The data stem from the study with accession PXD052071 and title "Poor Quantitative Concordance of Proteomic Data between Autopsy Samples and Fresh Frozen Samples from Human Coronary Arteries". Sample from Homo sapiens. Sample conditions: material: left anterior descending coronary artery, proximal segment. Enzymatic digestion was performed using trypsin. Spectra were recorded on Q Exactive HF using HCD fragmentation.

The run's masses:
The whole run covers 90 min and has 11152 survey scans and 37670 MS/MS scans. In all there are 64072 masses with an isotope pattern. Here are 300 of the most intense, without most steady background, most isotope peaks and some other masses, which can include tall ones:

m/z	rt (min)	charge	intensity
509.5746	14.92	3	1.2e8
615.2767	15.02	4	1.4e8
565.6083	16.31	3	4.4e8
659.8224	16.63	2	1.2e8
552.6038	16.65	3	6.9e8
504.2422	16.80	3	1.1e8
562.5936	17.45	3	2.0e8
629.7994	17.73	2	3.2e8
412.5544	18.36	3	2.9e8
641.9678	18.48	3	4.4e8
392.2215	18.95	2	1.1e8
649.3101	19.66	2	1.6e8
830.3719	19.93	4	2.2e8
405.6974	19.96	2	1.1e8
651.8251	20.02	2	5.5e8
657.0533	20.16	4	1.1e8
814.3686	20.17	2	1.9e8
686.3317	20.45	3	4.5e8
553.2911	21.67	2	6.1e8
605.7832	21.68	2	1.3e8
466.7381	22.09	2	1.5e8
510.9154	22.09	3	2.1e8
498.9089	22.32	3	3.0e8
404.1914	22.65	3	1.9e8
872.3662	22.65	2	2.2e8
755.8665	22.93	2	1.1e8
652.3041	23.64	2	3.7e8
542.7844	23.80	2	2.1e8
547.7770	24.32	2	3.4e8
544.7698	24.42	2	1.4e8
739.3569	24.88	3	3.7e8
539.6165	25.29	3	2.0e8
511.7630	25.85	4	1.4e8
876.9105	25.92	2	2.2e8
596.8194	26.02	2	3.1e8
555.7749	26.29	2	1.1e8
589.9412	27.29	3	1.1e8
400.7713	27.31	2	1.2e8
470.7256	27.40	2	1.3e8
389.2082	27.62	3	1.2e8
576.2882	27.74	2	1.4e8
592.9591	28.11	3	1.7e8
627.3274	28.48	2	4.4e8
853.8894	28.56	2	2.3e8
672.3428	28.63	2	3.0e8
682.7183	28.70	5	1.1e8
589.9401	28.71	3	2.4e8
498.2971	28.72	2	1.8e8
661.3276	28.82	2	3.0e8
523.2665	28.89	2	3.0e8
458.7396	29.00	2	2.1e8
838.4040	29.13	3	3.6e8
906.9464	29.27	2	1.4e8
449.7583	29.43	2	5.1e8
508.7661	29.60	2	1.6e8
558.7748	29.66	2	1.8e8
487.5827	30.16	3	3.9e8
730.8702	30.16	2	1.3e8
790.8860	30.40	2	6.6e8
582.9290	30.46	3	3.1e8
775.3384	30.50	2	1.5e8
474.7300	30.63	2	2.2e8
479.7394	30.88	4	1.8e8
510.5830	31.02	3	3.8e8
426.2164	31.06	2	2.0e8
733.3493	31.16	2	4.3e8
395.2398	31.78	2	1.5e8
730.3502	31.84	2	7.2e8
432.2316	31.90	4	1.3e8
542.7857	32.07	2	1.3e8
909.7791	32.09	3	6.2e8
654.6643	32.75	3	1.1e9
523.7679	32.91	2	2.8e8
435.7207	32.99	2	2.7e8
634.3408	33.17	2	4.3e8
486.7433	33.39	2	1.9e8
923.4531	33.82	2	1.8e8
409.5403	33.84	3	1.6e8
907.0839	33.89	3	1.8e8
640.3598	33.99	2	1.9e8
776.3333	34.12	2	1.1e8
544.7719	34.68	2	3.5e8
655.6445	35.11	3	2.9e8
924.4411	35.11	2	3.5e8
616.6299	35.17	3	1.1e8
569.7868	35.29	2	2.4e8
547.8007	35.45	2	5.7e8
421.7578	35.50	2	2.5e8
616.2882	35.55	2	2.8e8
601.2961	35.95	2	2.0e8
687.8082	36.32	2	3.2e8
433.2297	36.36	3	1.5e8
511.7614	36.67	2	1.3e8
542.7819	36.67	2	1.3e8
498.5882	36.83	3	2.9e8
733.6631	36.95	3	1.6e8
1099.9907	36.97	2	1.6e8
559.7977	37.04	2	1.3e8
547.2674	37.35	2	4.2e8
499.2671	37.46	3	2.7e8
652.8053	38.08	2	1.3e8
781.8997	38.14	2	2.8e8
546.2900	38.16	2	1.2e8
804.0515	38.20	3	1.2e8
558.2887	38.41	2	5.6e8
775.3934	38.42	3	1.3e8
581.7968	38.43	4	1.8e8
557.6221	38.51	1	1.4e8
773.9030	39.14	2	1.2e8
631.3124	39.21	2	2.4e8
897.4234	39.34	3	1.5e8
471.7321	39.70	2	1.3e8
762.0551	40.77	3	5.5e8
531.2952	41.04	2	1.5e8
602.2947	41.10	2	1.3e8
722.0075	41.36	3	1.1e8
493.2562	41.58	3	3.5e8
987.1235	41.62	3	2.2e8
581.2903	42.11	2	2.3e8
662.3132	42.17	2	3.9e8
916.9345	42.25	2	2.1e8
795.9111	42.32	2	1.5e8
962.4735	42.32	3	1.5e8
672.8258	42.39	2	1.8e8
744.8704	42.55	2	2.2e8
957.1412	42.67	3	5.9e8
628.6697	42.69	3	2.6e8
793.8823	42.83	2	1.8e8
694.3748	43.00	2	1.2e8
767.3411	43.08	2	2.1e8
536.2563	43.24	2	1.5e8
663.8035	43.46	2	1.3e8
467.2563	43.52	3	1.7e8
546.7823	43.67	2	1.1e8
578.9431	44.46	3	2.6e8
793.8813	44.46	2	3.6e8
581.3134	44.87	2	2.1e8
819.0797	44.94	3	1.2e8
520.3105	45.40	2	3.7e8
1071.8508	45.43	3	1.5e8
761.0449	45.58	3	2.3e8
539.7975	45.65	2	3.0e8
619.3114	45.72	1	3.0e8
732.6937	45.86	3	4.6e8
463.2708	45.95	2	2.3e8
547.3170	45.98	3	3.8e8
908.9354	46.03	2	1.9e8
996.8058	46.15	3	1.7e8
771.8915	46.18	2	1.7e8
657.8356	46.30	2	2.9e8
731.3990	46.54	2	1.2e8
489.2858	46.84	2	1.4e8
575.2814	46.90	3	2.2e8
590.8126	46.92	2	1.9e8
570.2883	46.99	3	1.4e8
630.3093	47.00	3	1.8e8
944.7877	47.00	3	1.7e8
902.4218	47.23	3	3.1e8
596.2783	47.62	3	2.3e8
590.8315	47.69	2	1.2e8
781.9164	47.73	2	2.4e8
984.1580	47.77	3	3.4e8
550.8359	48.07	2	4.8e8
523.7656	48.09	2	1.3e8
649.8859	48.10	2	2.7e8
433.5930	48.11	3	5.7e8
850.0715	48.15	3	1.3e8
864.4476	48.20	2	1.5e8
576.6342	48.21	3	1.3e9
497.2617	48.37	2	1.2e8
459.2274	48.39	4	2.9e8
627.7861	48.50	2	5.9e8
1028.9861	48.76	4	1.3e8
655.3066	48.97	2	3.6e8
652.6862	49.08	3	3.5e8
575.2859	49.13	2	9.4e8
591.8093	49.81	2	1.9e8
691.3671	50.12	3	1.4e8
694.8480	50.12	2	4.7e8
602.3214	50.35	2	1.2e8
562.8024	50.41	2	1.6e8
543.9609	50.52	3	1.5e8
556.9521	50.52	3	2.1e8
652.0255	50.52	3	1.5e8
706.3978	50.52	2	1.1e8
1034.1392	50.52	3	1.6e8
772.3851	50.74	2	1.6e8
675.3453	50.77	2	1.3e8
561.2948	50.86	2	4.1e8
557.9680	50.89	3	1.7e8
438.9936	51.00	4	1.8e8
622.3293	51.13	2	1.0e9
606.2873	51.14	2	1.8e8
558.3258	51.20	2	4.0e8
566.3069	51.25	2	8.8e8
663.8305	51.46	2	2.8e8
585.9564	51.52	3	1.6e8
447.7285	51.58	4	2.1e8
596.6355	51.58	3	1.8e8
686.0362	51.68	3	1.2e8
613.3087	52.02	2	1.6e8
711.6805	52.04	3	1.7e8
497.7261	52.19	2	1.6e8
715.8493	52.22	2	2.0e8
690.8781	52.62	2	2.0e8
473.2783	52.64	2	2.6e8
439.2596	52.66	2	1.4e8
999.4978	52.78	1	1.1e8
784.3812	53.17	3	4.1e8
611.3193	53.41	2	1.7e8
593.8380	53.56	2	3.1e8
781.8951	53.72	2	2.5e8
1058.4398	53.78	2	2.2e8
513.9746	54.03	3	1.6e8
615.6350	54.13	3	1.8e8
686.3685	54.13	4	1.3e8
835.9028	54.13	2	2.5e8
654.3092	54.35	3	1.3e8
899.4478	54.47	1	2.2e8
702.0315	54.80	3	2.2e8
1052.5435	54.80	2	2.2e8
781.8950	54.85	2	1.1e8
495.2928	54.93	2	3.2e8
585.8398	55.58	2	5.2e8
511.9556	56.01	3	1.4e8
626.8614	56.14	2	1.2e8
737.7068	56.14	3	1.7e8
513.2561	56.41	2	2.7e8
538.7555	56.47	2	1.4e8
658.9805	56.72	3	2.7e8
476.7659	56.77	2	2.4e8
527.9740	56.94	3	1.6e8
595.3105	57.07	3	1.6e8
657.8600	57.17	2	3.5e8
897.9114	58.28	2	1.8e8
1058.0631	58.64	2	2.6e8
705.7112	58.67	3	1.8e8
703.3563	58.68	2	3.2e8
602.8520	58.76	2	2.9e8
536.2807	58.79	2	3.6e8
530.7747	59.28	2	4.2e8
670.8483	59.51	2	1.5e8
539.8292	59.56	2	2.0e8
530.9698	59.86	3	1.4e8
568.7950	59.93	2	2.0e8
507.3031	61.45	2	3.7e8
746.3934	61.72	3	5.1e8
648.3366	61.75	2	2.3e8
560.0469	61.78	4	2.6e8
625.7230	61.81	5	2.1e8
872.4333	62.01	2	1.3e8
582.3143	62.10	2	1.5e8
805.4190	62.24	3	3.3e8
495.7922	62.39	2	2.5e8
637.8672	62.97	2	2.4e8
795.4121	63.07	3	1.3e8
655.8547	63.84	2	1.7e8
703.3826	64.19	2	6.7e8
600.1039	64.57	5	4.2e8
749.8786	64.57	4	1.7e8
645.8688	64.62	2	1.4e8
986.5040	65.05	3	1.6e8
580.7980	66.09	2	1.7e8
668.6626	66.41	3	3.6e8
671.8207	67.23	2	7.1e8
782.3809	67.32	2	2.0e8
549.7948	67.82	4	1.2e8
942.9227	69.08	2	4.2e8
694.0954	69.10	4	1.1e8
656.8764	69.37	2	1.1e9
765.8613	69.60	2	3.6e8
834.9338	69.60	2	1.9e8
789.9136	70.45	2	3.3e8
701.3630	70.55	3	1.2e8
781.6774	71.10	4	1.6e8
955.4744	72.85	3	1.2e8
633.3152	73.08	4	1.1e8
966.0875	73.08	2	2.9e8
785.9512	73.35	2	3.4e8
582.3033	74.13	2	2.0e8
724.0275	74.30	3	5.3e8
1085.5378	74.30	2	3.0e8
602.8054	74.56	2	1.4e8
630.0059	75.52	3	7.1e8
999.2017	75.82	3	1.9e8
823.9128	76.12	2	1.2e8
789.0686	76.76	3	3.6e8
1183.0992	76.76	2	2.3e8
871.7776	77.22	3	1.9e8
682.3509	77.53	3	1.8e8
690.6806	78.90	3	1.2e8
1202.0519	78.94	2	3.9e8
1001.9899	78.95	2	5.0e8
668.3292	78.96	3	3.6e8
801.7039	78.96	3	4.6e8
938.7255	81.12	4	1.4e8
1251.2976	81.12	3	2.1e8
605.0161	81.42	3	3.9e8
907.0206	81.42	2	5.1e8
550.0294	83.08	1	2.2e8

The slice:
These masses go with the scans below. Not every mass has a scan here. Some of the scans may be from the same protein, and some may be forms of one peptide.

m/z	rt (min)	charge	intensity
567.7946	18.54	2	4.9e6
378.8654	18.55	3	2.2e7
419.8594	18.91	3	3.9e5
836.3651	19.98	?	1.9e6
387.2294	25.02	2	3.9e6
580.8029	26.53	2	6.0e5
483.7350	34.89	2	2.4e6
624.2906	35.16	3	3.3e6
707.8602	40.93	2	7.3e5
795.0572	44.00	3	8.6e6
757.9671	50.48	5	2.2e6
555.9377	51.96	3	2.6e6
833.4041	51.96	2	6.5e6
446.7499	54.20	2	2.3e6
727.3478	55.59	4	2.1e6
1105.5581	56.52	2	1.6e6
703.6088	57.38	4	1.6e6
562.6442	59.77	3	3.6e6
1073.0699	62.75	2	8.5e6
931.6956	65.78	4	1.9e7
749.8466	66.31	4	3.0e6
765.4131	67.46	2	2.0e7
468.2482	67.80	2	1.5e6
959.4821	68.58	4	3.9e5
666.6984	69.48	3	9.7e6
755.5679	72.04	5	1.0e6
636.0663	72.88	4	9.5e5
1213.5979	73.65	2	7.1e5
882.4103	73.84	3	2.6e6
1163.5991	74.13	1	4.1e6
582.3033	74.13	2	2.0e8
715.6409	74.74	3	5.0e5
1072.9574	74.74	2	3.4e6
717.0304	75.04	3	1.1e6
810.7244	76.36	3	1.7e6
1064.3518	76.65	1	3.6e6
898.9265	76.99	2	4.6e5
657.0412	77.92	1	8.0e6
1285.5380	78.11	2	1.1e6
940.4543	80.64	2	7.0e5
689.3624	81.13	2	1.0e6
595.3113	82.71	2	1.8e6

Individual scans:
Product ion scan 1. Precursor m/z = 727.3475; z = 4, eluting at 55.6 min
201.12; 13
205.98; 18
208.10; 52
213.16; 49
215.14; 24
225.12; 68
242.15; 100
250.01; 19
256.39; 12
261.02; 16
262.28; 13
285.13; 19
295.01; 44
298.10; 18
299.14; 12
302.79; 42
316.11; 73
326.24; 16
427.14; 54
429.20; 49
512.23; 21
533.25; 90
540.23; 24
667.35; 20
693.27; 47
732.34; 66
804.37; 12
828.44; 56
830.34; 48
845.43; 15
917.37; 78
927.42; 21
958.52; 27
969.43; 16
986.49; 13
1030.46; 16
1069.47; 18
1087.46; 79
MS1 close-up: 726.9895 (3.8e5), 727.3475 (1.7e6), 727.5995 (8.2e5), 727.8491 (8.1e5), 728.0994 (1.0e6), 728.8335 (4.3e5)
Fragment matches:
* 533.25 = y4
* 693.27 = y5
* 830.34 = y6
* 917.37 = y7
* 1030.46 = y8
* 1087.46 = y9
* 242.15 = b2
* 1069.47 = y9-H2O
* 225.12 = b2-NH3
* 540.23 = b5-NH3
* 986.49 = b18-NH3^2
* 201.12 = int IS
* 213.16 = int IV
* 215.14 = int LT
* 285.13 = int FH
* 298.10 = int GEE-H2O
* 316.11 = int GEE
* 429.20 = int GEEI
Proposed peptide: IQGEEIVFHDLN(+0.98)LTAHGISHC(+57.02)PTC(+57.02)R as its M+1 isotope
Confidence in the match: 0.75
Other candidates: IQGEEIVFHDLNLTAHGISHC(+57.02)PTC(+57.02)R as its M+2 isotope [0.10]
A deamidated peptide is hard to tell from a heavier isotope of the unmodified one.

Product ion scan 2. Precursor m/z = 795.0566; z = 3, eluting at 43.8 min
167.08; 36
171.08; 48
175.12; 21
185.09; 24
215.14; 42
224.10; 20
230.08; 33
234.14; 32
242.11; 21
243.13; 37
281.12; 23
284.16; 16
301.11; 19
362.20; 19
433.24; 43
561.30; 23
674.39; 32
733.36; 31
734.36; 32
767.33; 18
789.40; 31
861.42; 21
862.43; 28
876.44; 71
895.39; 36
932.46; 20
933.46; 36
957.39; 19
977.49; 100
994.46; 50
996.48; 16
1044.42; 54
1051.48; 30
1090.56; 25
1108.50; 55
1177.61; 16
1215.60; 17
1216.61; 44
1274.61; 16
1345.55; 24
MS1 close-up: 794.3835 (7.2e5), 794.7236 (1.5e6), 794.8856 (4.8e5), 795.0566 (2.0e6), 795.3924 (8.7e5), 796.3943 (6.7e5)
Fragment matches:
* 234.14 = y2
* 362.20 = y3
* 433.24 = y4
* 561.30 = y5
* 674.39 = y6
* 789.40 = y7
* 876.44 = y8
* 977.49 = y9
* 1090.56 = y10
* 1177.61 = y11
* 230.08 = b2
* 301.11 = b3
* 767.33 = b7
* 895.39 = b8
* 994.46 = b9
* 1051.48 = b10
* 1108.50 = b11
* 932.46 = y18-H2O^2
* 167.08 = int PS-H2O
* 185.09 = int PS
* 215.14 = int LT
* 224.10 = int GPS-H2O
* 242.11 = int GPS
Proposed peptide: N(+0.98)NATVHEQVGGPSLTSDLQAQSK as its M+1 isotope
Confidence in the match: 0.45
Other candidates: NN(+0.98)ATVHEQVGGPSLTSDLQAQSK as its M+1 isotope [0.40]

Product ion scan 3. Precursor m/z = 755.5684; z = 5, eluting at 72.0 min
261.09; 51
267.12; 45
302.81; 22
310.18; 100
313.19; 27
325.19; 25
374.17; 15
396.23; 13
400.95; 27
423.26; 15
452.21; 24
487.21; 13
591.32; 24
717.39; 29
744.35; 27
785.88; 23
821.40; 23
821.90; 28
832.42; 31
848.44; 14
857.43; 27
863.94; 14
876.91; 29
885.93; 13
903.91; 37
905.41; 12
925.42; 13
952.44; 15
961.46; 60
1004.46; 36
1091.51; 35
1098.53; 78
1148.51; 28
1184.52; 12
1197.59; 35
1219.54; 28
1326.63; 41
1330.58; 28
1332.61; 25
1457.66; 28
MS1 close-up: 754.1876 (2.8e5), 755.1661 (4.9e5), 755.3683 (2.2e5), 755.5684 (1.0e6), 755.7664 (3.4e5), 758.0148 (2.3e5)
Fragment matches:
* 310.18 = y2
* 423.26 = y3
* 717.39 = y5
* 832.42 = y6
* 961.46 = y7
* 1098.53 = y8
* 1197.59 = y9
* 1326.63 = y10
* 1457.66 = y11
* 785.88 = y12^2
* 821.40 = y13^2
* 487.21 = b5
* 744.35 = b7
* 857.43 = b8
* 903.91 = b16^2
* 952.44 = b17^2
* 876.91 = y14-NH3^2
* 261.09 = int ME
* 313.19 = int QAL
* 325.19 = int PVQ
* 374.17 = int EIM
* 821.90 = y13^2 13C
Proposed peptide: LGSNDKEIMKELM(+15.99)EN(+0.98)GPVQALMEVHEDFFLYK as its M+2 isotope
Confidence in the match: 0.85
Other candidates: none found

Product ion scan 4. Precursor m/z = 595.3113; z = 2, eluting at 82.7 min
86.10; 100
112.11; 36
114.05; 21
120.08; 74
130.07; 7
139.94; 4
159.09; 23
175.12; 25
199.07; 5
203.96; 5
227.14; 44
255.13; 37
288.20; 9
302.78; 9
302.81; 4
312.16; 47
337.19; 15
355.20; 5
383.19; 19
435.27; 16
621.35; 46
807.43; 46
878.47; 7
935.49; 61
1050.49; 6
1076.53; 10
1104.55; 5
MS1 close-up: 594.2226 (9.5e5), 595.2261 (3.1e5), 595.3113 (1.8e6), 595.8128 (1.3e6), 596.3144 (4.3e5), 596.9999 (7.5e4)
Fragment matches:
* 175.12 = y1
* 288.20 = y2
* 435.27 = y3
* 621.35 = y4
* 807.43 = y5
* 878.47 = y6
* 935.49 = y7
* 255.13 = b2
* 312.16 = b3
* 383.19 = b4
* 112.11 = a1
* 227.14 = a2
* 355.20 = a4
* 86.10 = imm. L/I
* 120.08 = imm. F
* 159.09 = imm. W
Proposed peptide: (+26.02)-LDGAWWFLR
Confidence in the match: 0.85
Other candidates: none found

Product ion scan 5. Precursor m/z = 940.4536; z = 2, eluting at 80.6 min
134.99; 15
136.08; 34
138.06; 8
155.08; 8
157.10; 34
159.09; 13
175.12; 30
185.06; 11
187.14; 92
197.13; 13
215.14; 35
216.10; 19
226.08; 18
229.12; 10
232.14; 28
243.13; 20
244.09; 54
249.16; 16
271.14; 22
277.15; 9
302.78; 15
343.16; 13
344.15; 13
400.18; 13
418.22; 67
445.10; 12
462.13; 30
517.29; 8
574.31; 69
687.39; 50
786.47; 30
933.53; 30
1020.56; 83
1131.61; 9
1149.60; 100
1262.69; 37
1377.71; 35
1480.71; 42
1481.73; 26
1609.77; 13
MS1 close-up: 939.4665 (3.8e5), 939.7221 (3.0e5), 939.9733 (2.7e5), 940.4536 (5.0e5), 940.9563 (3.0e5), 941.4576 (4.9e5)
Fragment matches:
* 175.12 = y1
* 232.14 = y2
* 418.22 = y3
* 517.29 = y4
* 574.31 = y5
* 687.39 = y6
* 786.47 = y7
* 933.53 = y8
* 1020.56 = y9
* 1149.60 = y10
* 1262.69 = y11
* 1377.71 = y12
* 1480.71 = y13
* 1609.77 = y14
* 157.10 = b2
* 271.14 = b3
* 400.18 = b4
* 215.14 = int IE-CO
* 216.10 = int NE-CO
* 226.08 = int NE-H2O
* 229.12 = int DI
* 243.13 = int IE
* 244.09 = int NE
* 343.16 = int VNE
* 462.13 = int NECD
* 159.09 = imm. W
Proposed peptide: GVNECDIESFVLGVWGR
Confidence in the match: 0.99
Other candidates: none found

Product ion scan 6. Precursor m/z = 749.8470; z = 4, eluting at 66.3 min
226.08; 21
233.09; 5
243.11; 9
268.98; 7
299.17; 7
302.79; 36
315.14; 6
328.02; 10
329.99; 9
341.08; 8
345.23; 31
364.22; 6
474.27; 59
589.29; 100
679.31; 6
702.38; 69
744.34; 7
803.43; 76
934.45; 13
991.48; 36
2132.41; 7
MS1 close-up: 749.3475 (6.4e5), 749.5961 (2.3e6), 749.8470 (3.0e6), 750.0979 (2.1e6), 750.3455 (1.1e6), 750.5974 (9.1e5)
Fragment matches:
* 345.23 = y3
* 474.27 = y4
* 589.29 = y5
* 702.38 = y6
* 803.43 = y7
* 934.45 = y8
* 991.48 = y9
* 299.17 = b3
* 744.34 = b7-NH3
* 233.09 = int MT
* 243.11 = int NQ
* 315.14 = int WQ
Proposed peptide: AINQGNYGWQAGN(+0.98)HSAFWGMTLDEGIR as its M+2 isotope
Confidence in the match: 0.30
Other candidates: AINQGN(+0.98)YGWQAGNHSAFWGMTLDEGIR as its M+2 isotope [0.25]; AINQGNYGWQAGNHSAFWGMTLDEGIR as its M+3 isotope [0.10]; AINQGNYGWQ(+0.98)AGNHSAFWGMTLDEGIR as its M+2 isotope [0.10]
A deamidated peptide is hard to tell from a heavier isotope of the unmodified one.

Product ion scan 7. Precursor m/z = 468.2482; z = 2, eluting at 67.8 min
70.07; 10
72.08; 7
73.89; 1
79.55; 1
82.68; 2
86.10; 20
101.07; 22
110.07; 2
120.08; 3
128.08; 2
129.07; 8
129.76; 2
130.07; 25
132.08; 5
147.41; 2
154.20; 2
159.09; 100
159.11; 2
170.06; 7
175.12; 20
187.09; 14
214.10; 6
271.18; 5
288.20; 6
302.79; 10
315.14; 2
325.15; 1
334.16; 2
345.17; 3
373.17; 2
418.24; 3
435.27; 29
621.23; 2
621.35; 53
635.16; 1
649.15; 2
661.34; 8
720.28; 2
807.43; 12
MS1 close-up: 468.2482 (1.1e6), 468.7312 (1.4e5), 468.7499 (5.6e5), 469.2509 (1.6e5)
Compared with scan 4, this peptide measures about 254.13 Da lighter. Shared peaks include scan 4's y1, y2, y3, y4 and y5. Shifted by that mass: scan 4's b4 to 129.07 (b2 here).
Fragment matches:
* 175.12 = y1
* 288.20 = y2
* 435.27 = y3
* 621.35 = y4
* 807.43 = y5
* 129.07 = b2
* 315.14 = b3
* 271.18 = y2-NH3
* 418.24 = y3-NH3
* 101.07 = a2
* 334.16 = int WF
* 345.17 = int WW-CO
* 373.17 = int WW
* 86.10 = imm. L/I
* 120.08 = imm. F
* 159.09 = imm. W
Proposed peptide: GAWWFLR
Confidence in the match: 0.98
Other candidates: none found

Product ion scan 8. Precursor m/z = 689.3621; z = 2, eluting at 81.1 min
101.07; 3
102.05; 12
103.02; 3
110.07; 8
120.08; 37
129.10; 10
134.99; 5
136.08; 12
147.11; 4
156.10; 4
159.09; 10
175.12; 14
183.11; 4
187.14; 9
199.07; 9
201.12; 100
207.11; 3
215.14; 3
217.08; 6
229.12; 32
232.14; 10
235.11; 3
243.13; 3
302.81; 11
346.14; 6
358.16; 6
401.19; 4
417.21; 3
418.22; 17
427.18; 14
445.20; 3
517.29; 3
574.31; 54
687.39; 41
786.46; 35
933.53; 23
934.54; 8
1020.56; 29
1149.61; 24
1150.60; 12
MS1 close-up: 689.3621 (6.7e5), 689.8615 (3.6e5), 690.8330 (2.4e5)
Against scan 5, this peptide measures about 502.18 Da lighter. Shared peaks include scan 5's y3, y4, y5, y6, y7, y8, y9 and y10.
Fragment matches:
* 175.12 = y1
* 232.14 = y2
* 418.22 = y3
* 517.29 = y4
* 574.31 = y5
* 687.39 = y6
* 786.46 = y7
* 933.53 = y8
* 1020.56 = y9
* 1149.61 = y10
* 229.12 = b2
* 358.16 = b3
* 445.20 = b4
* 401.19 = y3-NH3
* 427.18 = b4-H2O
* 201.12 = a2
* 199.07 = int ES-H2O
* 207.11 = int SF-CO
* 215.14 = int IE-CO
* 217.08 = int ES
* 235.11 = int SF
* 243.13 = int IE
* 102.05 = imm. E
* 120.08 = imm. F
* 159.09 = imm. W
Proposed peptide: DIESFVLGVWGR
Confidence in the match: 0.99
Other candidates: none found

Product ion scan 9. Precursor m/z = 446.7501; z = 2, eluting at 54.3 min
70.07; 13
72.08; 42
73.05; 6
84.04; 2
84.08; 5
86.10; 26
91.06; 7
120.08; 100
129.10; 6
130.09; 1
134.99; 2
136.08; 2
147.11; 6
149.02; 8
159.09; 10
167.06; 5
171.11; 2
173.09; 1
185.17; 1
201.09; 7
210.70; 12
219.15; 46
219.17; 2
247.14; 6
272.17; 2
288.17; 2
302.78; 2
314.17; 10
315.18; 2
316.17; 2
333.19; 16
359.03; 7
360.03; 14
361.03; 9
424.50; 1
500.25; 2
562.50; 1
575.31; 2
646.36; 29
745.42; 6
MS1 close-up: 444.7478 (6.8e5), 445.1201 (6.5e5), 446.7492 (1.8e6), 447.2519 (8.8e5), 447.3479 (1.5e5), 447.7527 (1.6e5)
Fragment matches:
* 147.11 = y1
* 333.19 = y2
* 575.31 = y4
* 288.17 = y4^2
* 646.36 = y5
* 745.42 = y6
* 247.14 = b2
* 129.10 = y1-H2O
* 130.09 = y1-NH3
* 315.18 = y2-H2O
* 316.17 = y2-NH3
* 219.15 = a2
* 171.11 = int VA
* 173.09 = int AE-CO
* 201.09 = int AE
* 314.17 = int AEL
* 500.25 = int AELW
* 72.08 = imm. V
* 84.04 = imm. E-H2O
* 84.08 = imm. K-NH3
* 86.10 = imm. L/I
* 120.08 = imm. F
* 159.09 = imm. W
Proposed peptide: FVAELWK
Confidence in the match: 0.98
Other candidates: none found

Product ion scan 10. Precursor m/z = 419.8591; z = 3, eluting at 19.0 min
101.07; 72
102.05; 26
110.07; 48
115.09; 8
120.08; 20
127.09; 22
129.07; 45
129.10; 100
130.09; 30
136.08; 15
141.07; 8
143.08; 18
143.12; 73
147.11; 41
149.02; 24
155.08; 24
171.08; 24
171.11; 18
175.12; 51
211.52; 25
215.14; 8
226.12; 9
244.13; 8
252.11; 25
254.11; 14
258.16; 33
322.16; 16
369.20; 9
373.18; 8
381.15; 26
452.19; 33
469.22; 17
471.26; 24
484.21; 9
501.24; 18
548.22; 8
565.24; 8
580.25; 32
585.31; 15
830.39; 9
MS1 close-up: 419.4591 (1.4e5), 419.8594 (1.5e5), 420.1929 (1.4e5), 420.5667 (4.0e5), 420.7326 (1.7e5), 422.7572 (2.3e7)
Fragment matches:
* 175.12 = y1
* 322.16 = y2
* 565.24 = y4
* 252.11 = b2
* 381.15 = b3
* 452.19 = b4
* 580.25 = b5
* 258.16 = y2-CH4SO
* 373.18 = y3-CH4SO
* 501.24 = y4-CH4SO
* 548.22 = y4-NH3
* 101.07 = imm. Q
* 102.05 = imm. E
* 110.07 = imm. H
Proposed peptide: NHEAQIQDM(+15.99)R
Confidence in the match: 0.99
Other candidates: none found

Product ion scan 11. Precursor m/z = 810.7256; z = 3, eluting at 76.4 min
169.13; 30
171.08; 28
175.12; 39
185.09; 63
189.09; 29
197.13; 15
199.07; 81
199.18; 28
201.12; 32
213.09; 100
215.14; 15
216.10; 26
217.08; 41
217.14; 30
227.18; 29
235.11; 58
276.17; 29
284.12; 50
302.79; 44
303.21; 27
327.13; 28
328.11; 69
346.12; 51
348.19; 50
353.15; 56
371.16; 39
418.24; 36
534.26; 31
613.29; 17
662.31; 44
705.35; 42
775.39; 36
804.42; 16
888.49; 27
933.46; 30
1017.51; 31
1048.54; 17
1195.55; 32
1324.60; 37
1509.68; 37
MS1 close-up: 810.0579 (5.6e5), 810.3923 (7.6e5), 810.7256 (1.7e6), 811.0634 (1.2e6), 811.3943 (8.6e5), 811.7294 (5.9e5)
Fragment matches:
* 175.12 = y1
* 276.17 = y2
* 534.26 = y4
* 662.31 = y5
* 775.39 = y6
* 888.49 = y7
* 1017.51 = y8
* 213.09 = b2
* 284.12 = b3
* 371.16 = b4
* 613.29 = b6
* 353.15 = b4-H2O
* 185.09 = a2
Proposed peptide: (+26.02)-DAASLESQLQDTQELLQEETR
Confidence in the match: 0.90
Other candidates: none found

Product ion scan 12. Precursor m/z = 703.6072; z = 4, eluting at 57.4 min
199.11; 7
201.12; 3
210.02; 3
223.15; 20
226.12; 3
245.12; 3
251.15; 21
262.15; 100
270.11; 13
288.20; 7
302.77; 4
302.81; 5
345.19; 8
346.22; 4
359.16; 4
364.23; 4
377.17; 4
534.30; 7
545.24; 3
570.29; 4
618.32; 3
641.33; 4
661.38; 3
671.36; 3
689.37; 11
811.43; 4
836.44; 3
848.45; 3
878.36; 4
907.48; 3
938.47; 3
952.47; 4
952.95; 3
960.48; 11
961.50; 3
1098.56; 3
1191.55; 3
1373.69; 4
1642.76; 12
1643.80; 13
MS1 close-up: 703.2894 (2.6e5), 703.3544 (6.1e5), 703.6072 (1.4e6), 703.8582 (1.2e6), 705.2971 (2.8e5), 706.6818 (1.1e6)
Fragment matches:
* 262.15 = y2
* 377.17 = y3
* 952.47 = y17^2
* 251.15 = b2
* 364.23 = b3
* 689.37 = b6
* 345.19 = b6^2
* 836.44 = b7
* 907.48 = b8
* 245.12 = y2-NH3
* 359.16 = y3-H2O
* 346.22 = b3-H2O
* 534.30 = b5-H2O
* 671.36 = b6-H2O
* 223.15 = a2
* 661.38 = a6
* 201.12 = int IS
* 226.12 = int PQ
* 270.11 = int PGD
* 545.24 = int PGDFQ
Proposed peptide: HLISTHFAPGDFQGFALVNPQRN(+0.98)SR as its M+1 isotope
Confidence in the match: 0.90
Other candidates: none found

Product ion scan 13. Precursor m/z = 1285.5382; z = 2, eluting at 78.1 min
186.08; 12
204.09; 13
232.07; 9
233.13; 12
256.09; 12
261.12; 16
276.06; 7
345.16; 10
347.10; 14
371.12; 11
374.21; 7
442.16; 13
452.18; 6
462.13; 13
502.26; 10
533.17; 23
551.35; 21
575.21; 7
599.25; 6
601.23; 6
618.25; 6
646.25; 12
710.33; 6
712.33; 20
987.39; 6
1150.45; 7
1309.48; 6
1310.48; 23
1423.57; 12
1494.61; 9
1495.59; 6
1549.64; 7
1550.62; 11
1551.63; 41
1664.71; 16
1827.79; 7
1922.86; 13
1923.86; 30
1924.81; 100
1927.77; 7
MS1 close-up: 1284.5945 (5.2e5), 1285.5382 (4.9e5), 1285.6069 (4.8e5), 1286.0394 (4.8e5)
Fragment matches:
* 710.33 = y5
* 1549.64 = y12
* 462.13 = b4
* 533.17 = b5
* 646.25 = b6
* 618.25 = a6
Proposed peptide: ADDC(+57.02)ALPYLGAIC(+57.02)YC(+57.02)DLFC(+57.02)N(+0.98)R as its M+2 isotope
Confidence in the match: 0.50
Other candidates: none found

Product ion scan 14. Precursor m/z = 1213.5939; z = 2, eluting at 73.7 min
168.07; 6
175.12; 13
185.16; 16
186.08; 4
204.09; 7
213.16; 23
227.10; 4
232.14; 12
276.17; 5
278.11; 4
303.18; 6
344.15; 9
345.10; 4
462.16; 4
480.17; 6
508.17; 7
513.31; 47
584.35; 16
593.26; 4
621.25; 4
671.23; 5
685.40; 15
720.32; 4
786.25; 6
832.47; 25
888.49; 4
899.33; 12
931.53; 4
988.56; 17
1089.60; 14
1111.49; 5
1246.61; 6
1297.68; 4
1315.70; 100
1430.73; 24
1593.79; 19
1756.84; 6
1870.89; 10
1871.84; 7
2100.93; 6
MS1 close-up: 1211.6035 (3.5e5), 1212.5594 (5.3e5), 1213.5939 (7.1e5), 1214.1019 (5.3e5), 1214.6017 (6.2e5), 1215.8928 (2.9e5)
Fragment matches:
* 175.12 = y1
* 232.14 = y2
* 303.18 = y3
* 513.31 = y5
* 584.35 = y6
* 685.40 = y7
* 832.47 = y8
* 931.53 = y9
* 988.56 = y10
* 1089.60 = y11
* 1315.70 = y13
* 1430.73 = y14
* 1593.79 = y15
* 1756.84 = y16
* 1870.89 = y18
* 2100.93 = y20
* 213.16 = b2
* 1111.49 = b10
* 1297.68 = y13-H2O
* 185.16 = a2
* 227.10 = int PE
* 278.11 = int GGY
* 344.15 = int LN(+0.98)D
* 345.10 = int N(+0.98)DGG
Proposed peptide: VLLN(+0.98)DGGYYDPETGVFTAPLAGR
Confidence in the match: 0.95
Other candidates: none found

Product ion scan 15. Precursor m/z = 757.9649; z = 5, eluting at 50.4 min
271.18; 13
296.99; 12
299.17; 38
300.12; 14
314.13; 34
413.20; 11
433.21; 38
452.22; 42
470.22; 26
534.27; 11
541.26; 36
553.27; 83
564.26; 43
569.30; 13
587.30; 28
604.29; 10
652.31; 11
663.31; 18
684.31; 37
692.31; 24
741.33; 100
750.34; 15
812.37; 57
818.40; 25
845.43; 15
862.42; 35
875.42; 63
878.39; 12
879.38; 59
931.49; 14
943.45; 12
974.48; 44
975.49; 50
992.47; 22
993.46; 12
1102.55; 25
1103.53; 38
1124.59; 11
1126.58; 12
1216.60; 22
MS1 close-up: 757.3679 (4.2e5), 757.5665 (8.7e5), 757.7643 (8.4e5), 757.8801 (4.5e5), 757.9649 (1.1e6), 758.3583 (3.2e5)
Fragment matches: none
Proposed peptide: no peptide assigned

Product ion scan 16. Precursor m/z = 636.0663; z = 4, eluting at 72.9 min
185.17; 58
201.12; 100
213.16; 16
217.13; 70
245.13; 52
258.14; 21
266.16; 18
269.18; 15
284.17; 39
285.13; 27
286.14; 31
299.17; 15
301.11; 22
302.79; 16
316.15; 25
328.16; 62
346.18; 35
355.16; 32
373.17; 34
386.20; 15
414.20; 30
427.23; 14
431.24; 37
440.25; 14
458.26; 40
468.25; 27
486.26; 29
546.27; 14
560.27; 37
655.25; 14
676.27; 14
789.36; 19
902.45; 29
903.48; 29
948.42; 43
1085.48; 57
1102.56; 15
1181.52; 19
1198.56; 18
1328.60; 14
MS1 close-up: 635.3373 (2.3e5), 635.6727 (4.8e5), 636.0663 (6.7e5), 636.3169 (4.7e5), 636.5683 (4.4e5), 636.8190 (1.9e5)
Fragment matches:
* 284.17 = y2
* 431.24 = y3
* 546.27 = y4
* 948.42 = y7
* 1085.48 = y8
* 1198.56 = y9
* 201.12 = b2
* 316.15 = b3
* 373.17 = b4
* 486.26 = b5
* 266.16 = y2-H2O
* 355.16 = b4-H2O
* 468.25 = b5-H2O
* 458.26 = a5
* 286.14 = int LDG
* 299.17 = int AGGL
* 301.11 = int DAGG
* 328.16 = int PFT-H2O
* 346.18 = int PFT
* 560.27 = int PFTVD
Proposed peptide: SLDGIPFTVDAGGLIHC(+57.02)IEDFHK
Confidence in the match: 0.90
Other candidates: none found

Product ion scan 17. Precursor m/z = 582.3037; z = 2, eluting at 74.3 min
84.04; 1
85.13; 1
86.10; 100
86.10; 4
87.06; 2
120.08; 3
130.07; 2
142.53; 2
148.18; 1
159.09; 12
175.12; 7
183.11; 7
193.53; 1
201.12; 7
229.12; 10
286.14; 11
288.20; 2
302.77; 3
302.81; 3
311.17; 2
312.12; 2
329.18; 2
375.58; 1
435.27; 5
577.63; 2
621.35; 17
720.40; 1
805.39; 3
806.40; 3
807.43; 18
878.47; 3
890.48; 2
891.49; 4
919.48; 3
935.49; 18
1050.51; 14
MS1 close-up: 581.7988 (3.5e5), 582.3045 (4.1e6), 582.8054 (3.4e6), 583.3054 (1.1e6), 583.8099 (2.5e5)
Relative to scan 4, the neutral mass is about 26.02 Da lighter. Recurring here: scan 4's y1, y2, y3, y4, y5, y6 and y7. Moved by the same mass: that scan's b2 to 229.12, b3 to 286.14.
Fragment matches:
* 175.12 = y1
* 288.20 = y2
* 435.27 = y3
* 621.35 = y4
* 807.43 = y5
* 878.47 = y6
* 935.49 = y7
* 1050.51 = y8
* 229.12 = b2
* 286.14 = b3
* 201.12 = a2
* 86.10 = imm. L/I
* 120.08 = imm. F
* 159.09 = imm. W
Proposed peptide: LDGAWWFLR
Confidence in the match: 0.99
Other candidates: none found

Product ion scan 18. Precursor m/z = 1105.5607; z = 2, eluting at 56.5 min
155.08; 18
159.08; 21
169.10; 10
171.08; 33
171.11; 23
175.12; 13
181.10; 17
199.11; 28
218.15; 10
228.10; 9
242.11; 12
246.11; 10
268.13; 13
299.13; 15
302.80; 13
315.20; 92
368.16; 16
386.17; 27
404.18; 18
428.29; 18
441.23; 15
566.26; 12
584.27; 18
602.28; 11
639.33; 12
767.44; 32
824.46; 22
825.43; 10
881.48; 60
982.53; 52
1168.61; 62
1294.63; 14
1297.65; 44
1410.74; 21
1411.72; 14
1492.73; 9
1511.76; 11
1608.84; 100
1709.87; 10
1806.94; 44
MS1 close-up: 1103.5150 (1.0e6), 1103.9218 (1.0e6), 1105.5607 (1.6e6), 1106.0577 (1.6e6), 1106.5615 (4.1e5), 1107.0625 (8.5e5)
Fragment matches:
* 218.15 = y2
* 315.20 = y3
* 428.29 = y4
* 767.44 = y8
* 824.46 = y9
* 881.48 = y10
* 982.53 = y11
* 1168.61 = y12
* 1297.65 = y13
* 1410.74 = y14
* 1608.84 = y16
* 1806.94 = y18
* 159.08 = b2
* 404.18 = b5
* 602.28 = b7
* 242.11 = b3-H2O
* 299.13 = b4-H2O
* 386.17 = b5-H2O
* 584.27 = b7-H2O
* 155.08 = int GP
* 169.10 = int PA
* 171.11 = int PT-CO
* 181.10 = int PT-H2O
* 199.11 = int PT
* 228.10 = int TGS-H2O
* 246.11 = int TGS
* 441.23 = int PTLE
* 639.33 = int PTPTLE
Proposed peptide: SATGSPTPTLEWTGGPGGQLPAK
Confidence in the match: 0.99
Other candidates: none found

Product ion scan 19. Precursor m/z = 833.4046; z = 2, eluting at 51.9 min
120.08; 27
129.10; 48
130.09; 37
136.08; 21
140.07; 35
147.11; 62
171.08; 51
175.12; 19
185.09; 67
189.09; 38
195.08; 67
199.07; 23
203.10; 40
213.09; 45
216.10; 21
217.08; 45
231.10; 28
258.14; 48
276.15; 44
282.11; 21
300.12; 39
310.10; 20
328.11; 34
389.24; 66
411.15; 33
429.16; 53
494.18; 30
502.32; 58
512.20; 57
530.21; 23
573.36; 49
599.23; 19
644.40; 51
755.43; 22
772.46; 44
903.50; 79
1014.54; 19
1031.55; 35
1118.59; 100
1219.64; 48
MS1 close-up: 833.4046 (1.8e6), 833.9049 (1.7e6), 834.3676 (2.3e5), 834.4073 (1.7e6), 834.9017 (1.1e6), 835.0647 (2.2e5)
Fragment matches:
* 147.11 = y1
* 276.15 = y2
* 389.24 = y3
* 502.32 = y4
* 573.36 = y5
* 644.40 = y6
* 772.46 = y7
* 903.50 = y8
* 1031.55 = y9
* 1118.59 = y10
* 1219.64 = y11
* 231.10 = b2
* 129.10 = y1-H2O
* 130.09 = y1-NH3
* 258.14 = y2-H2O
* 755.43 = y7-NH3
* 213.09 = b2-H2O
* 328.11 = b3-H2O
* 429.16 = b4-H2O
* 530.21 = b5-H2O
* 203.10 = a2
* 171.08 = int TS-H2O
* 189.09 = int TS
* 199.07 = int TN(+0.98)-H2O
* 216.10 = int SQ
* 217.08 = int TN(+0.98)
Proposed peptide: ETN(+0.98)TTSQMQAALLEK
Confidence in the match: 0.99
Other candidates: none found

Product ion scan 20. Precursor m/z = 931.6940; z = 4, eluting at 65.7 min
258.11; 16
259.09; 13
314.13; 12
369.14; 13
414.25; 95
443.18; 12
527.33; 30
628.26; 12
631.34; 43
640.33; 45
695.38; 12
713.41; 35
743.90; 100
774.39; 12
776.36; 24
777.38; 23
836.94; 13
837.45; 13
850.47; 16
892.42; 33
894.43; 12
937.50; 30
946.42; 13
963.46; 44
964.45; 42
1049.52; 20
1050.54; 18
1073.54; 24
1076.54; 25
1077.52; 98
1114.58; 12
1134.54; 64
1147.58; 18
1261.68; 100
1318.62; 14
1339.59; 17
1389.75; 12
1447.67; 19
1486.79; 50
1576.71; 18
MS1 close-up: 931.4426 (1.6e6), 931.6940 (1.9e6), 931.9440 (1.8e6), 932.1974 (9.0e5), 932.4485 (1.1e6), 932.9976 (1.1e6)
Fragment matches:
* 414.25 = y4
* 527.33 = y5
* 713.41 = y6
* 850.47 = y7
* 937.50 = y8
* 1261.68 = y12
* 631.34 = y12^2
* 1389.75 = y14
* 695.38 = y14^2
* 1486.79 = y15
* 743.90 = y15^2
* 836.94 = y16^2
* 1073.54 = y20^2
* 776.36 = b6
* 964.45 = b8
* 1077.52 = b9
* 1134.54 = b10
* 1318.62 = b12
* 1447.67 = b13
* 1576.71 = b14
* 946.42 = b8-H2O
* 1049.52 = a9
* 258.11 = int EQ
* 259.09 = int EE
* 314.13 = int PSE
* 443.18 = int PSEE
Proposed peptide: LEDRFN(+0.98)STLGPSEEQEESWPGAPGGLSHWLPAAR as its M+2 isotope
Confidence in the match: 0.90
Other candidates: none found

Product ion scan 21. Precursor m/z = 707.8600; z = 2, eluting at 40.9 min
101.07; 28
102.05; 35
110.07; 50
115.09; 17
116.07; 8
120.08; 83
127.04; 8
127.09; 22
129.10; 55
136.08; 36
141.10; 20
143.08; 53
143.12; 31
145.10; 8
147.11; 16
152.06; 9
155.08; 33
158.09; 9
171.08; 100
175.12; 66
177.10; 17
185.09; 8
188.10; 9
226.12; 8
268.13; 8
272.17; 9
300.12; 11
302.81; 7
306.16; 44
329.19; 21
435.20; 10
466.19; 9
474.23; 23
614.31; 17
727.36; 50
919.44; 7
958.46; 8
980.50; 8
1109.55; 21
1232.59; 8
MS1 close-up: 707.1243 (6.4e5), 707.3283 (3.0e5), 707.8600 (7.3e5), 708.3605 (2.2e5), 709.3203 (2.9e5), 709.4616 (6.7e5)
Fragment matches:
* 175.12 = y1
* 306.16 = y2
* 435.20 = y3
* 919.44 = y7
* 1232.59 = y10
* 980.50 = b8
* 1109.55 = b9
* 158.09 = y1-NH3
* 101.07 = imm. Q
* 102.05 = imm. E
Proposed peptide: (+26.02)-RALEQQVEEMR
Confidence in the match: 0.80
Other candidates: none found

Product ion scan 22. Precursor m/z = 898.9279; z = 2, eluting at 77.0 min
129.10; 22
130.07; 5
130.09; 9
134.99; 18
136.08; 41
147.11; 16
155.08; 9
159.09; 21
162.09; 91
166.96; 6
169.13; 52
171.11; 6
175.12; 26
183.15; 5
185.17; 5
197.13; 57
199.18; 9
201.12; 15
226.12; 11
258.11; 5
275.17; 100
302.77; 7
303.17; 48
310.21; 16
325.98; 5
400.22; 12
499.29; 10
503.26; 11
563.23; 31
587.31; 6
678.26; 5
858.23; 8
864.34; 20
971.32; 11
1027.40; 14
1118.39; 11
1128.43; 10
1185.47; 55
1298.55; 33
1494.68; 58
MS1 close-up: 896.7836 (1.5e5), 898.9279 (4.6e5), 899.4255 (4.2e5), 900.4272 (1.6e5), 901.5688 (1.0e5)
Fragment matches:
* 175.12 = y1
* 563.23 = y4
* 678.26 = y5
* 864.34 = y6
* 1027.40 = y7
* 1128.43 = y8
* 1185.47 = y9
* 1298.55 = y10
* 1494.68 = y12
* 303.17 = b2
* 400.22 = b3
* 499.29 = b4
* 275.17 = a2
* 169.13 = int PV-CO
* 171.11 = int LG
* 197.13 = int PV
* 310.21 = int PVL
* 136.08 = imm. Y
* 159.09 = imm. W
Proposed peptide: (+26.02)-IYPVLGTYWDNC(+57.02)NR
Confidence in the match: 0.85
Other candidates: none found

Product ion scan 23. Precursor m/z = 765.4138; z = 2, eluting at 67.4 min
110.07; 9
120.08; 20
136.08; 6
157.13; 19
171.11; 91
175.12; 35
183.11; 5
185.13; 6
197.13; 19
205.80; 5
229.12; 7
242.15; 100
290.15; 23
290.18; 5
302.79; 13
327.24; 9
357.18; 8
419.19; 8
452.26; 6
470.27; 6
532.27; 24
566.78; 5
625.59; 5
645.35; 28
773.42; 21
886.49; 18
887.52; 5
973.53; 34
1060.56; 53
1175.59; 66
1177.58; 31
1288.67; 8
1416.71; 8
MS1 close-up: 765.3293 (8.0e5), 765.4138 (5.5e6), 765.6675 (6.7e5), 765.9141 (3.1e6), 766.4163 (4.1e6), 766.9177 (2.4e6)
Fragment matches:
* 175.12 = y1
* 290.15 = y2
* 419.19 = y3
* 532.27 = y4
* 645.35 = y5
* 773.42 = y6
* 886.49 = y7
* 973.53 = y8
* 1060.56 = y9
* 1175.59 = y10
* 1288.67 = y11
* 171.11 = b2
* 242.15 = b3
* 470.27 = b5
* 452.26 = b5-H2O
* 157.13 = int AL-CO
* 185.13 = int AL
* 229.12 = int LN(+0.98)
* 357.18 = int GALN(+0.98)
Proposed peptide: LGALN(+0.98)SSLQLLEDR
Confidence in the match: 0.99
Other candidates: none found

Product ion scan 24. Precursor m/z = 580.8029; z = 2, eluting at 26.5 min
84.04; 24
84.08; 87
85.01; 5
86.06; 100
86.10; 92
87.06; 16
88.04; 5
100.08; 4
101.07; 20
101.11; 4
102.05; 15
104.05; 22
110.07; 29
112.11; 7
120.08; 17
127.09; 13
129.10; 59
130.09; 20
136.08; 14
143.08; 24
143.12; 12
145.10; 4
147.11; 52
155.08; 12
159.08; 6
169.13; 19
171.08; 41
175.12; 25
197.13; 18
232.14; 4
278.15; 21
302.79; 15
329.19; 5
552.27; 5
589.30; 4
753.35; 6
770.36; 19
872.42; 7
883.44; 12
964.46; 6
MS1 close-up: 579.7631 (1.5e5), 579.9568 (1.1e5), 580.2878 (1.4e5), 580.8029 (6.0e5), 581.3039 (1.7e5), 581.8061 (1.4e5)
Fragment matches:
* 147.11 = y1
* 278.15 = y2
* 964.46 = y8
* 197.13 = b2
* 770.36 = b7
* 883.44 = b8
* 129.10 = y1-H2O
* 130.09 = y1-NH3
* 753.35 = b7-NH3
* 112.11 = a1
* 169.13 = a2
* 84.04 = imm. E-H2O
* 84.08 = imm. K-NH3
* 86.10 = imm. L/I
* 87.06 = imm. N
* 88.04 = imm. D
* 101.11 = imm. K
* 102.05 = imm. E
* 104.05 = imm. M
Proposed peptide: (+26.02)-LGSNDKEIMK
Confidence in the match: 0.35
Other candidates: none found

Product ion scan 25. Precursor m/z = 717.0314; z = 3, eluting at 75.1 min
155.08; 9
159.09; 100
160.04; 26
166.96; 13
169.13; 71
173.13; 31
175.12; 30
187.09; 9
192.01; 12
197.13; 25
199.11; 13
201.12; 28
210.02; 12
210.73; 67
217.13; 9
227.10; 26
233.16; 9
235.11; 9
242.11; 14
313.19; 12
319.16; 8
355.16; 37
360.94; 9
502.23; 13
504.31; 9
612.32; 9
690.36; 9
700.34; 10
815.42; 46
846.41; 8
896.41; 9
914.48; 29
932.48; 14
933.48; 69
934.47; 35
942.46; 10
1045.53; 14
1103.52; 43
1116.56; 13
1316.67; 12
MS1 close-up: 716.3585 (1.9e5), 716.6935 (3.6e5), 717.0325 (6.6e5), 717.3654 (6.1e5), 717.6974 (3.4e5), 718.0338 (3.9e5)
Fragment matches:
* 319.16 = y3
* 933.48 = y8
* 612.32 = b5
* 846.41 = b7
* 1103.52 = b9
* 690.36 = y6-NH3
* 233.16 = a2
* 355.16 = int PEQ
* 502.23 = int PEQF
* 159.09 = imm. W
Proposed peptide: FLVHDSFWALPEQFLGN(+0.98)K
Confidence in the match: 0.25
Other candidates: none found

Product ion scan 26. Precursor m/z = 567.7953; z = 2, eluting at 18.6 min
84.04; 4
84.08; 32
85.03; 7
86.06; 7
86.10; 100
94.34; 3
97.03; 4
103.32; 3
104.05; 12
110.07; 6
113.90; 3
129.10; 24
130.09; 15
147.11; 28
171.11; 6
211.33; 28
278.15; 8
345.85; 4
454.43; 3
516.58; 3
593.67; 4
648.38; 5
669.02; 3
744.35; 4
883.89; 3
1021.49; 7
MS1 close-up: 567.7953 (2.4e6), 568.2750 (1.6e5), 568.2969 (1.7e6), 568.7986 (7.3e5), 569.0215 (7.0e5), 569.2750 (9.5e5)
Fragment matches:
* 147.11 = y1
* 278.15 = y2
* 648.38 = y5
* 171.11 = b2
* 744.35 = b7
* 129.10 = y1-H2O
* 130.09 = y1-NH3
* 84.04 = imm. E-H2O
* 84.08 = imm. K-NH3
* 86.10 = imm. L/I
* 104.05 = imm. M
Proposed peptide: LGSNDKEIMK
Confidence in the match: 0.99
Other candidates: none found

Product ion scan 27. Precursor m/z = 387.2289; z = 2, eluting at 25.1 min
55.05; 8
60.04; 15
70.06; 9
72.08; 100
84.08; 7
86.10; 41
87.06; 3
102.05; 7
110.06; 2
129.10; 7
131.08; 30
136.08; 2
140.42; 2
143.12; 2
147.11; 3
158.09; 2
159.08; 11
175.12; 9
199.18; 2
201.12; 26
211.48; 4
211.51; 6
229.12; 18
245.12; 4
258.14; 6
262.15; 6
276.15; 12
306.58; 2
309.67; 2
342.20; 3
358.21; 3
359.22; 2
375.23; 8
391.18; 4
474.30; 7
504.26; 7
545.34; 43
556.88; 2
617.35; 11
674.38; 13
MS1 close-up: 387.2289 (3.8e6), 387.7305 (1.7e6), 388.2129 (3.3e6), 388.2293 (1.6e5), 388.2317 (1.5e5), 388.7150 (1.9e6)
Fragment matches:
* 175.12 = y1
* 262.15 = y2
* 375.23 = y3
* 474.30 = y4
* 545.34 = y5
* 674.38 = y6
* 229.12 = b2
* 158.09 = y1-NH3
* 245.12 = y2-NH3
* 358.21 = y3-NH3
* 201.12 = a2
* 60.04 = imm. S
* 72.08 = imm. V
* 86.10 = imm. L/I
* 102.05 = imm. E
Proposed peptide: VEAVLSR
Confidence in the match: 0.99
Other candidates: none found

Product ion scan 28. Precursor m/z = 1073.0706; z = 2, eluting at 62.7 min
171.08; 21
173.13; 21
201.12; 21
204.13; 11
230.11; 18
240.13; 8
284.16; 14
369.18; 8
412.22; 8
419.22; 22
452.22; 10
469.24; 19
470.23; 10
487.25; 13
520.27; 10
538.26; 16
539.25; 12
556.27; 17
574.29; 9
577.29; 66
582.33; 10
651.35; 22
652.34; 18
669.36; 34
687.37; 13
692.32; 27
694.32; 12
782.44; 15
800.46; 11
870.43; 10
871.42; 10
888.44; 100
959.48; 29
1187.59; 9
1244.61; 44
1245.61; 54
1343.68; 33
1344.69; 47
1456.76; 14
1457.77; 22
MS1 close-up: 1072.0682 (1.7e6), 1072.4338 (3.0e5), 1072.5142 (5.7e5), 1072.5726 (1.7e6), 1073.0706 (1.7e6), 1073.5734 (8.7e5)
Fragment matches:
* 204.13 = y2
* 419.22 = y4
* 520.27 = y5
* 577.29 = y6
* 692.32 = y7
* 888.44 = y9
* 959.48 = y10
* 1187.59 = y12
* 1244.61 = y13
* 1343.68 = y14
* 1456.76 = y15
* 201.12 = b2
* 487.25 = b5
* 574.29 = b6
* 687.37 = b7
* 800.46 = b8
* 870.43 = y9-H2O
* 871.42 = y9-NH3
* 284.16 = b3-H2O
* 412.22 = b4-H2O
* 469.24 = b5-H2O
* 556.27 = b6-H2O
* 669.36 = b7-H2O
* 782.44 = b8-H2O
* 173.13 = a2
* 230.11 = int TQ
* 369.18 = int PVN(+0.98)G
* 1245.61 = y13 13C
* 1344.69 = y14 13C
* 1457.77 = y15 13C
Proposed peptide: SLTQGSLIVGDLAPVN(+0.98)GTSQGK as its M+2 isotope
Confidence in the match: 0.90
Other candidates: none found

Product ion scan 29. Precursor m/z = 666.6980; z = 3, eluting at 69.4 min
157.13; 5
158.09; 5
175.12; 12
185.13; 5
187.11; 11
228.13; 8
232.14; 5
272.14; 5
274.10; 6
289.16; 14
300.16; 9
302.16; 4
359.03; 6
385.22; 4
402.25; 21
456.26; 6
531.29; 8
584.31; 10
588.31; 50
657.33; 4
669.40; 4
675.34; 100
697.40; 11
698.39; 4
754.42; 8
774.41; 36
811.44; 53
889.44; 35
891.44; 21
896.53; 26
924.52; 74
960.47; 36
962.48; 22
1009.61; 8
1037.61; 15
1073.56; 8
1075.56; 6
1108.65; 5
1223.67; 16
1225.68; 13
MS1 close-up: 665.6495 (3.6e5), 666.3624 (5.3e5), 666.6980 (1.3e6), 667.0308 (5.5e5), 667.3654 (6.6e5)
Fragment matches:
* 175.12 = y1
* 232.14 = y2
* 289.16 = y3
* 402.25 = y4
* 531.29 = y5
* 588.31 = y6
* 675.34 = y7
* 774.41 = y8
* 889.44 = y9
* 960.47 = y10
* 1073.56 = y11
* 456.26 = b4
* 584.31 = b5
* 697.40 = b6
* 754.42 = b7
* 811.44 = b8
* 924.52 = b9
* 1037.61 = b10
* 1108.65 = b11
* 1223.67 = b12
* 158.09 = y1-NH3
* 272.14 = y3-NH3
* 385.22 = y4-NH3
* 657.33 = y7-H2O
* 669.40 = a6
* 896.53 = a9
* 1009.61 = a10
* 157.13 = int LA-CO
* 185.13 = int LA
* 187.11 = int VS
* 228.13 = int LGG
* 274.10 = int SGE
* 300.16 = int LAN(+0.98)
Proposed peptide: GRLEQLGGLLAN(+0.98)VSGELGGR as its M+1 isotope
Confidence in the match: 0.90
Other candidates: none found

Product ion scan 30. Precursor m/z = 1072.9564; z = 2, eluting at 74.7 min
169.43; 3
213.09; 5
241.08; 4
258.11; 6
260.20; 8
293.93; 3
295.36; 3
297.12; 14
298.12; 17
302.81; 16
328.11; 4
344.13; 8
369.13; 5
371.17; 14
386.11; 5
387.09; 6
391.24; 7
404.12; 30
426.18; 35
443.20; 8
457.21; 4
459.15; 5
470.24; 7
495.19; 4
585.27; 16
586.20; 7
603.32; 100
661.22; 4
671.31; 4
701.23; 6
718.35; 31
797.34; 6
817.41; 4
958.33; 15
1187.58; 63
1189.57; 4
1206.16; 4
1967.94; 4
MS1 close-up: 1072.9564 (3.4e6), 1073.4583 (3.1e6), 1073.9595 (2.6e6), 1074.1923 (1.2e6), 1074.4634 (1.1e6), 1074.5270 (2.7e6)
Fragment matches:
* 260.20 = y2
* 391.24 = y3
* 603.32 = y5
* 718.35 = y6
* 817.41 = y7
* 1187.58 = y10
* 298.12 = b2
* 426.18 = b3
* 586.20 = b4
* 701.23 = b5
* 958.33 = b7
* 213.09 = int DP
* 328.11 = int DPD
* 344.13 = int PDM
* 371.17 = int PC(+57.02)L
* 404.12 = int QC(+57.02)D
* 457.21 = int PDMI
* 459.15 = int DPDM
* 470.24 = int PC(+57.02)LV
* 585.27 = int PC(+57.02)LVD
Proposed peptide: (-17.03)-QWQC(+57.02)DQEPC(+57.02)LVDPDMIK
Confidence in the match: 0.99
Other candidates: none found

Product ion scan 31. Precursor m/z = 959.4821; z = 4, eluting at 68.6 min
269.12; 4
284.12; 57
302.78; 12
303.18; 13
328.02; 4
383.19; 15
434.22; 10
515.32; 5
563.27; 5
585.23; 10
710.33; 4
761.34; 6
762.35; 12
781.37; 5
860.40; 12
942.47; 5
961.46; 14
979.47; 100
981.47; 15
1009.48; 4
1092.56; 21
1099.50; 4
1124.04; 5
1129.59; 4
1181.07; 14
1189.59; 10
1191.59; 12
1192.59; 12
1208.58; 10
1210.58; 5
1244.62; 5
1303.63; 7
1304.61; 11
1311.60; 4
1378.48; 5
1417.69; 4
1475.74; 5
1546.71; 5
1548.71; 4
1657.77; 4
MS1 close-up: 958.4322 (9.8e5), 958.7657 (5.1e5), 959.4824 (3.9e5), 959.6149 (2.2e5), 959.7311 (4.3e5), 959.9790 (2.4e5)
Fragment matches:
* 434.22 = y4
* 563.27 = y5
* 710.33 = y6
* 781.37 = y7
* 979.47 = y9
* 1092.56 = y10
* 1129.59 = b11
* 1244.62 = b12
* 1657.77 = b15
* 1124.04 = b20^2
* 1181.07 = b21^2
* 961.46 = y9-H2O
* 1303.63 = y12-NH3
* 942.47 = y18-H2O^2
* 1546.71 = y28-H2O^2
* 1009.48 = b18-NH3^2
* 269.12 = int NPG
* 284.12 = int PGE
* 383.19 = int PGEV
Proposed peptide: LGTIRPSSSVMN(+0.98)M(+15.99)HEIYTVLNPGEVLPTAFEASEK
Confidence in the match: 0.65
Other candidates: LGTIRPSSSVMN(+0.98)MHEIYTVLNP(+15.99)GEVLPTAFEASEK [0.10]; LGTIRPSSSVM(+15.99)N(+0.98)MHEIYTVLNPGEVLPTAFEASEK [0.05]
The doubt is over which residue is modified.

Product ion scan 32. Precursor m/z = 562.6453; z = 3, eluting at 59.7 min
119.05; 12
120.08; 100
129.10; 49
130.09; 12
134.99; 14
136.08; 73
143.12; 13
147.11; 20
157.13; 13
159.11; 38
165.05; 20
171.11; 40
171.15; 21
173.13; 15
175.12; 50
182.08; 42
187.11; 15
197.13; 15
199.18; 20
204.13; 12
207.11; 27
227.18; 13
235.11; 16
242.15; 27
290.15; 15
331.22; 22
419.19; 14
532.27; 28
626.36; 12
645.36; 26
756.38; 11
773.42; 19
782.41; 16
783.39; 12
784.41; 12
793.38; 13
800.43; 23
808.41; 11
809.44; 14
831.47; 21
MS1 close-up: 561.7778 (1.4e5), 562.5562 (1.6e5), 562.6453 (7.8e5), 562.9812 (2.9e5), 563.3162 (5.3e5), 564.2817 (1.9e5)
Against scan 23, this peptide measures about 156.10 Da heavier. Shared peaks include that scan's y1, y2, y3, y4, y5 and y6. Moved by the same mass: scan 23's b5 to 626.36 (b6 here).
Fragment matches:
* 175.12 = y1
* 290.15 = y2
* 419.19 = y3
* 532.27 = y4
* 645.36 = y5
* 773.42 = y6
* 626.36 = b6
* 800.43 = b8
* 756.38 = y6-NH3
* 242.15 = int LGA
Proposed peptide: RLGALN(+0.98)SSLQLLEDR
Confidence in the match: 0.95
Other candidates: none found

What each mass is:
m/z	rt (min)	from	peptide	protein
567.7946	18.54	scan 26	LGSNDKEIMK	TINAGL1
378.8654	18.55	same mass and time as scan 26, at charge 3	LGSNDKEIMK	TINAGL1
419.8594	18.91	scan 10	NHEAQIQDM(+15.99)R	MYH10
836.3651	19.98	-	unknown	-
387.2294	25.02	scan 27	VEAVLSR	EMILIN1
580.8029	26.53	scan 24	(+26.02)-LGSNDKEIMK (only a guess)	TINAGL1, if the peptide is right
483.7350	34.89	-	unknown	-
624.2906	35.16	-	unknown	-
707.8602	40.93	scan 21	(+26.02)-RALEQQVEEMR (uncertain)	MYH10, if the peptide is right
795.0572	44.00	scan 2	N(+0.98)NATVHEQVGGPSLTSDLQAQSK as its M+1 isotope (uncertain)	VTN
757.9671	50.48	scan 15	unknown	-
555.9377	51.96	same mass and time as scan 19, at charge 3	ETN(+0.98)TTSQMQAALLEK	EMILIN1
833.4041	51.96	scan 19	ETN(+0.98)TTSQMQAALLEK	EMILIN1
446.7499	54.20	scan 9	FVAELWK	MYH10
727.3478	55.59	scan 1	IQGEEIVFHDLN(+0.98)LTAHGISHC(+57.02)PTC(+57.02)R as its M+1 isotope (uncertain)	HSPG2
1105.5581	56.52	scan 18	SATGSPTPTLEWTGGPGGQLPAK	HSPG2
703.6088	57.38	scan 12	HLISTHFAPGDFQGFALVNPQRN(+0.98)SR as its M+1 isotope	HSPG2
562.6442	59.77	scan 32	RLGALN(+0.98)SSLQLLEDR	EMILIN1
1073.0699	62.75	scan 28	SLTQGSLIVGDLAPVN(+0.98)GTSQGK as its M+2 isotope	HSPG2
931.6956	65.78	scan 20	LEDRFN(+0.98)STLGPSEEQEESWPGAPGGLSHWLPAAR as its M+2 isotope	EMILIN1
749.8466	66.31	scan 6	AINQGNYGWQAGN(+0.98)HSAFWGMTLDEGIR as its M+2 isotope (only a guess)	TINAGL1, if the peptide is right
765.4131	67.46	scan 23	LGALN(+0.98)SSLQLLEDR	EMILIN1
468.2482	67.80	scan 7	GAWWFLR	TINAGL1
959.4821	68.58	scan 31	LGTIRPSSSVMN(+0.98)M(+15.99)HEIYTVLNPGEVLPTAFEASEK (uncertain)	TINAGL1, if the peptide is right
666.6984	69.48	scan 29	GRLEQLGGLLAN(+0.98)VSGELGGR as its M+1 isotope	EMILIN1
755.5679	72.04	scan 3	LGSNDKEIMKELM(+15.99)EN(+0.98)GPVQALMEVHEDFFLYK as its M+2 isotope	TINAGL1
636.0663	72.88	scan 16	SLDGIPFTVDAGGLIHC(+57.02)IEDFHK	LPP
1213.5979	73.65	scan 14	VLLN(+0.98)DGGYYDPETGVFTAPLAGR	EMILIN1
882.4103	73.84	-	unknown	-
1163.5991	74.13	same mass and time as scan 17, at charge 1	LDGAWWFLR	TINAGL1
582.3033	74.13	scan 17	LDGAWWFLR	TINAGL1
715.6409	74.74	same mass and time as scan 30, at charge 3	(-17.03)-QWQC(+57.02)DQEPC(+57.02)LVDPDMIK	TINAGL1
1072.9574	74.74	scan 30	(-17.03)-QWQC(+57.02)DQEPC(+57.02)LVDPDMIK	TINAGL1
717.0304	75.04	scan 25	FLVHDSFWALPEQFLGN(+0.98)K (only a guess)	HSPG2, if the peptide is right
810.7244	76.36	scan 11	(+26.02)-DAASLESQLQDTQELLQEETR	MYH10
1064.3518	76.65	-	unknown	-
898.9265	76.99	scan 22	(+26.02)-IYPVLGTYWDNC(+57.02)NR	TINAGL1
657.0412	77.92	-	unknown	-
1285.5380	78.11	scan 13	ADDC(+57.02)ALPYLGAIC(+57.02)YC(+57.02)DLFC(+57.02)N(+0.98)R as its M+2 isotope (uncertain)	TINAGL1, if the peptide is right
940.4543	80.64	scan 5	GVNECDIESFVLGVWGR	TINAGL1
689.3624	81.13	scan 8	DIESFVLGVWGR	TINAGL1
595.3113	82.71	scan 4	(+26.02)-LDGAWWFLR	TINAGL1

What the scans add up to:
- Scans 1, 12, 18 and 28: 4 peptides of Basement membrane-specific heparan sulfate proteoglycan core protein (HSPG2, P98160). These scans cover residues 1342-1366, 1888-1910, 3765-3786 and 3825-3849 of its 4391 residues. Scan 25 may belong here too.
- Scans 3, 4, 5, 7, 8, 17, 22, 26 and 30: 8 peptides of Tubulointerstitial nephritis antigen-like (TINAGL1, Q9GZM7). These scans cover residues 111-124, 132-148, 275-283, 346-377 and 442-458 of its 467 residues. Scans 6, 13, 24 and 31 may belong here too.
- Scans 9, 10 and 11: 3 peptides of Myosin-10 (MYH10, P35580). These scans cover residues 614-620, 1189-1198 and 1309-1329 of its 1976 residues. Scan 21 may belong here too.
- Scans 14, 19, 20, 23, 27, 29 and 32: 7 peptides of EMILIN-1 (EMILIN1, Q9Y6C2). These scans cover residues 410-463, 764-778, 789-803, 892-914 and 929-935 of its 1016 residues.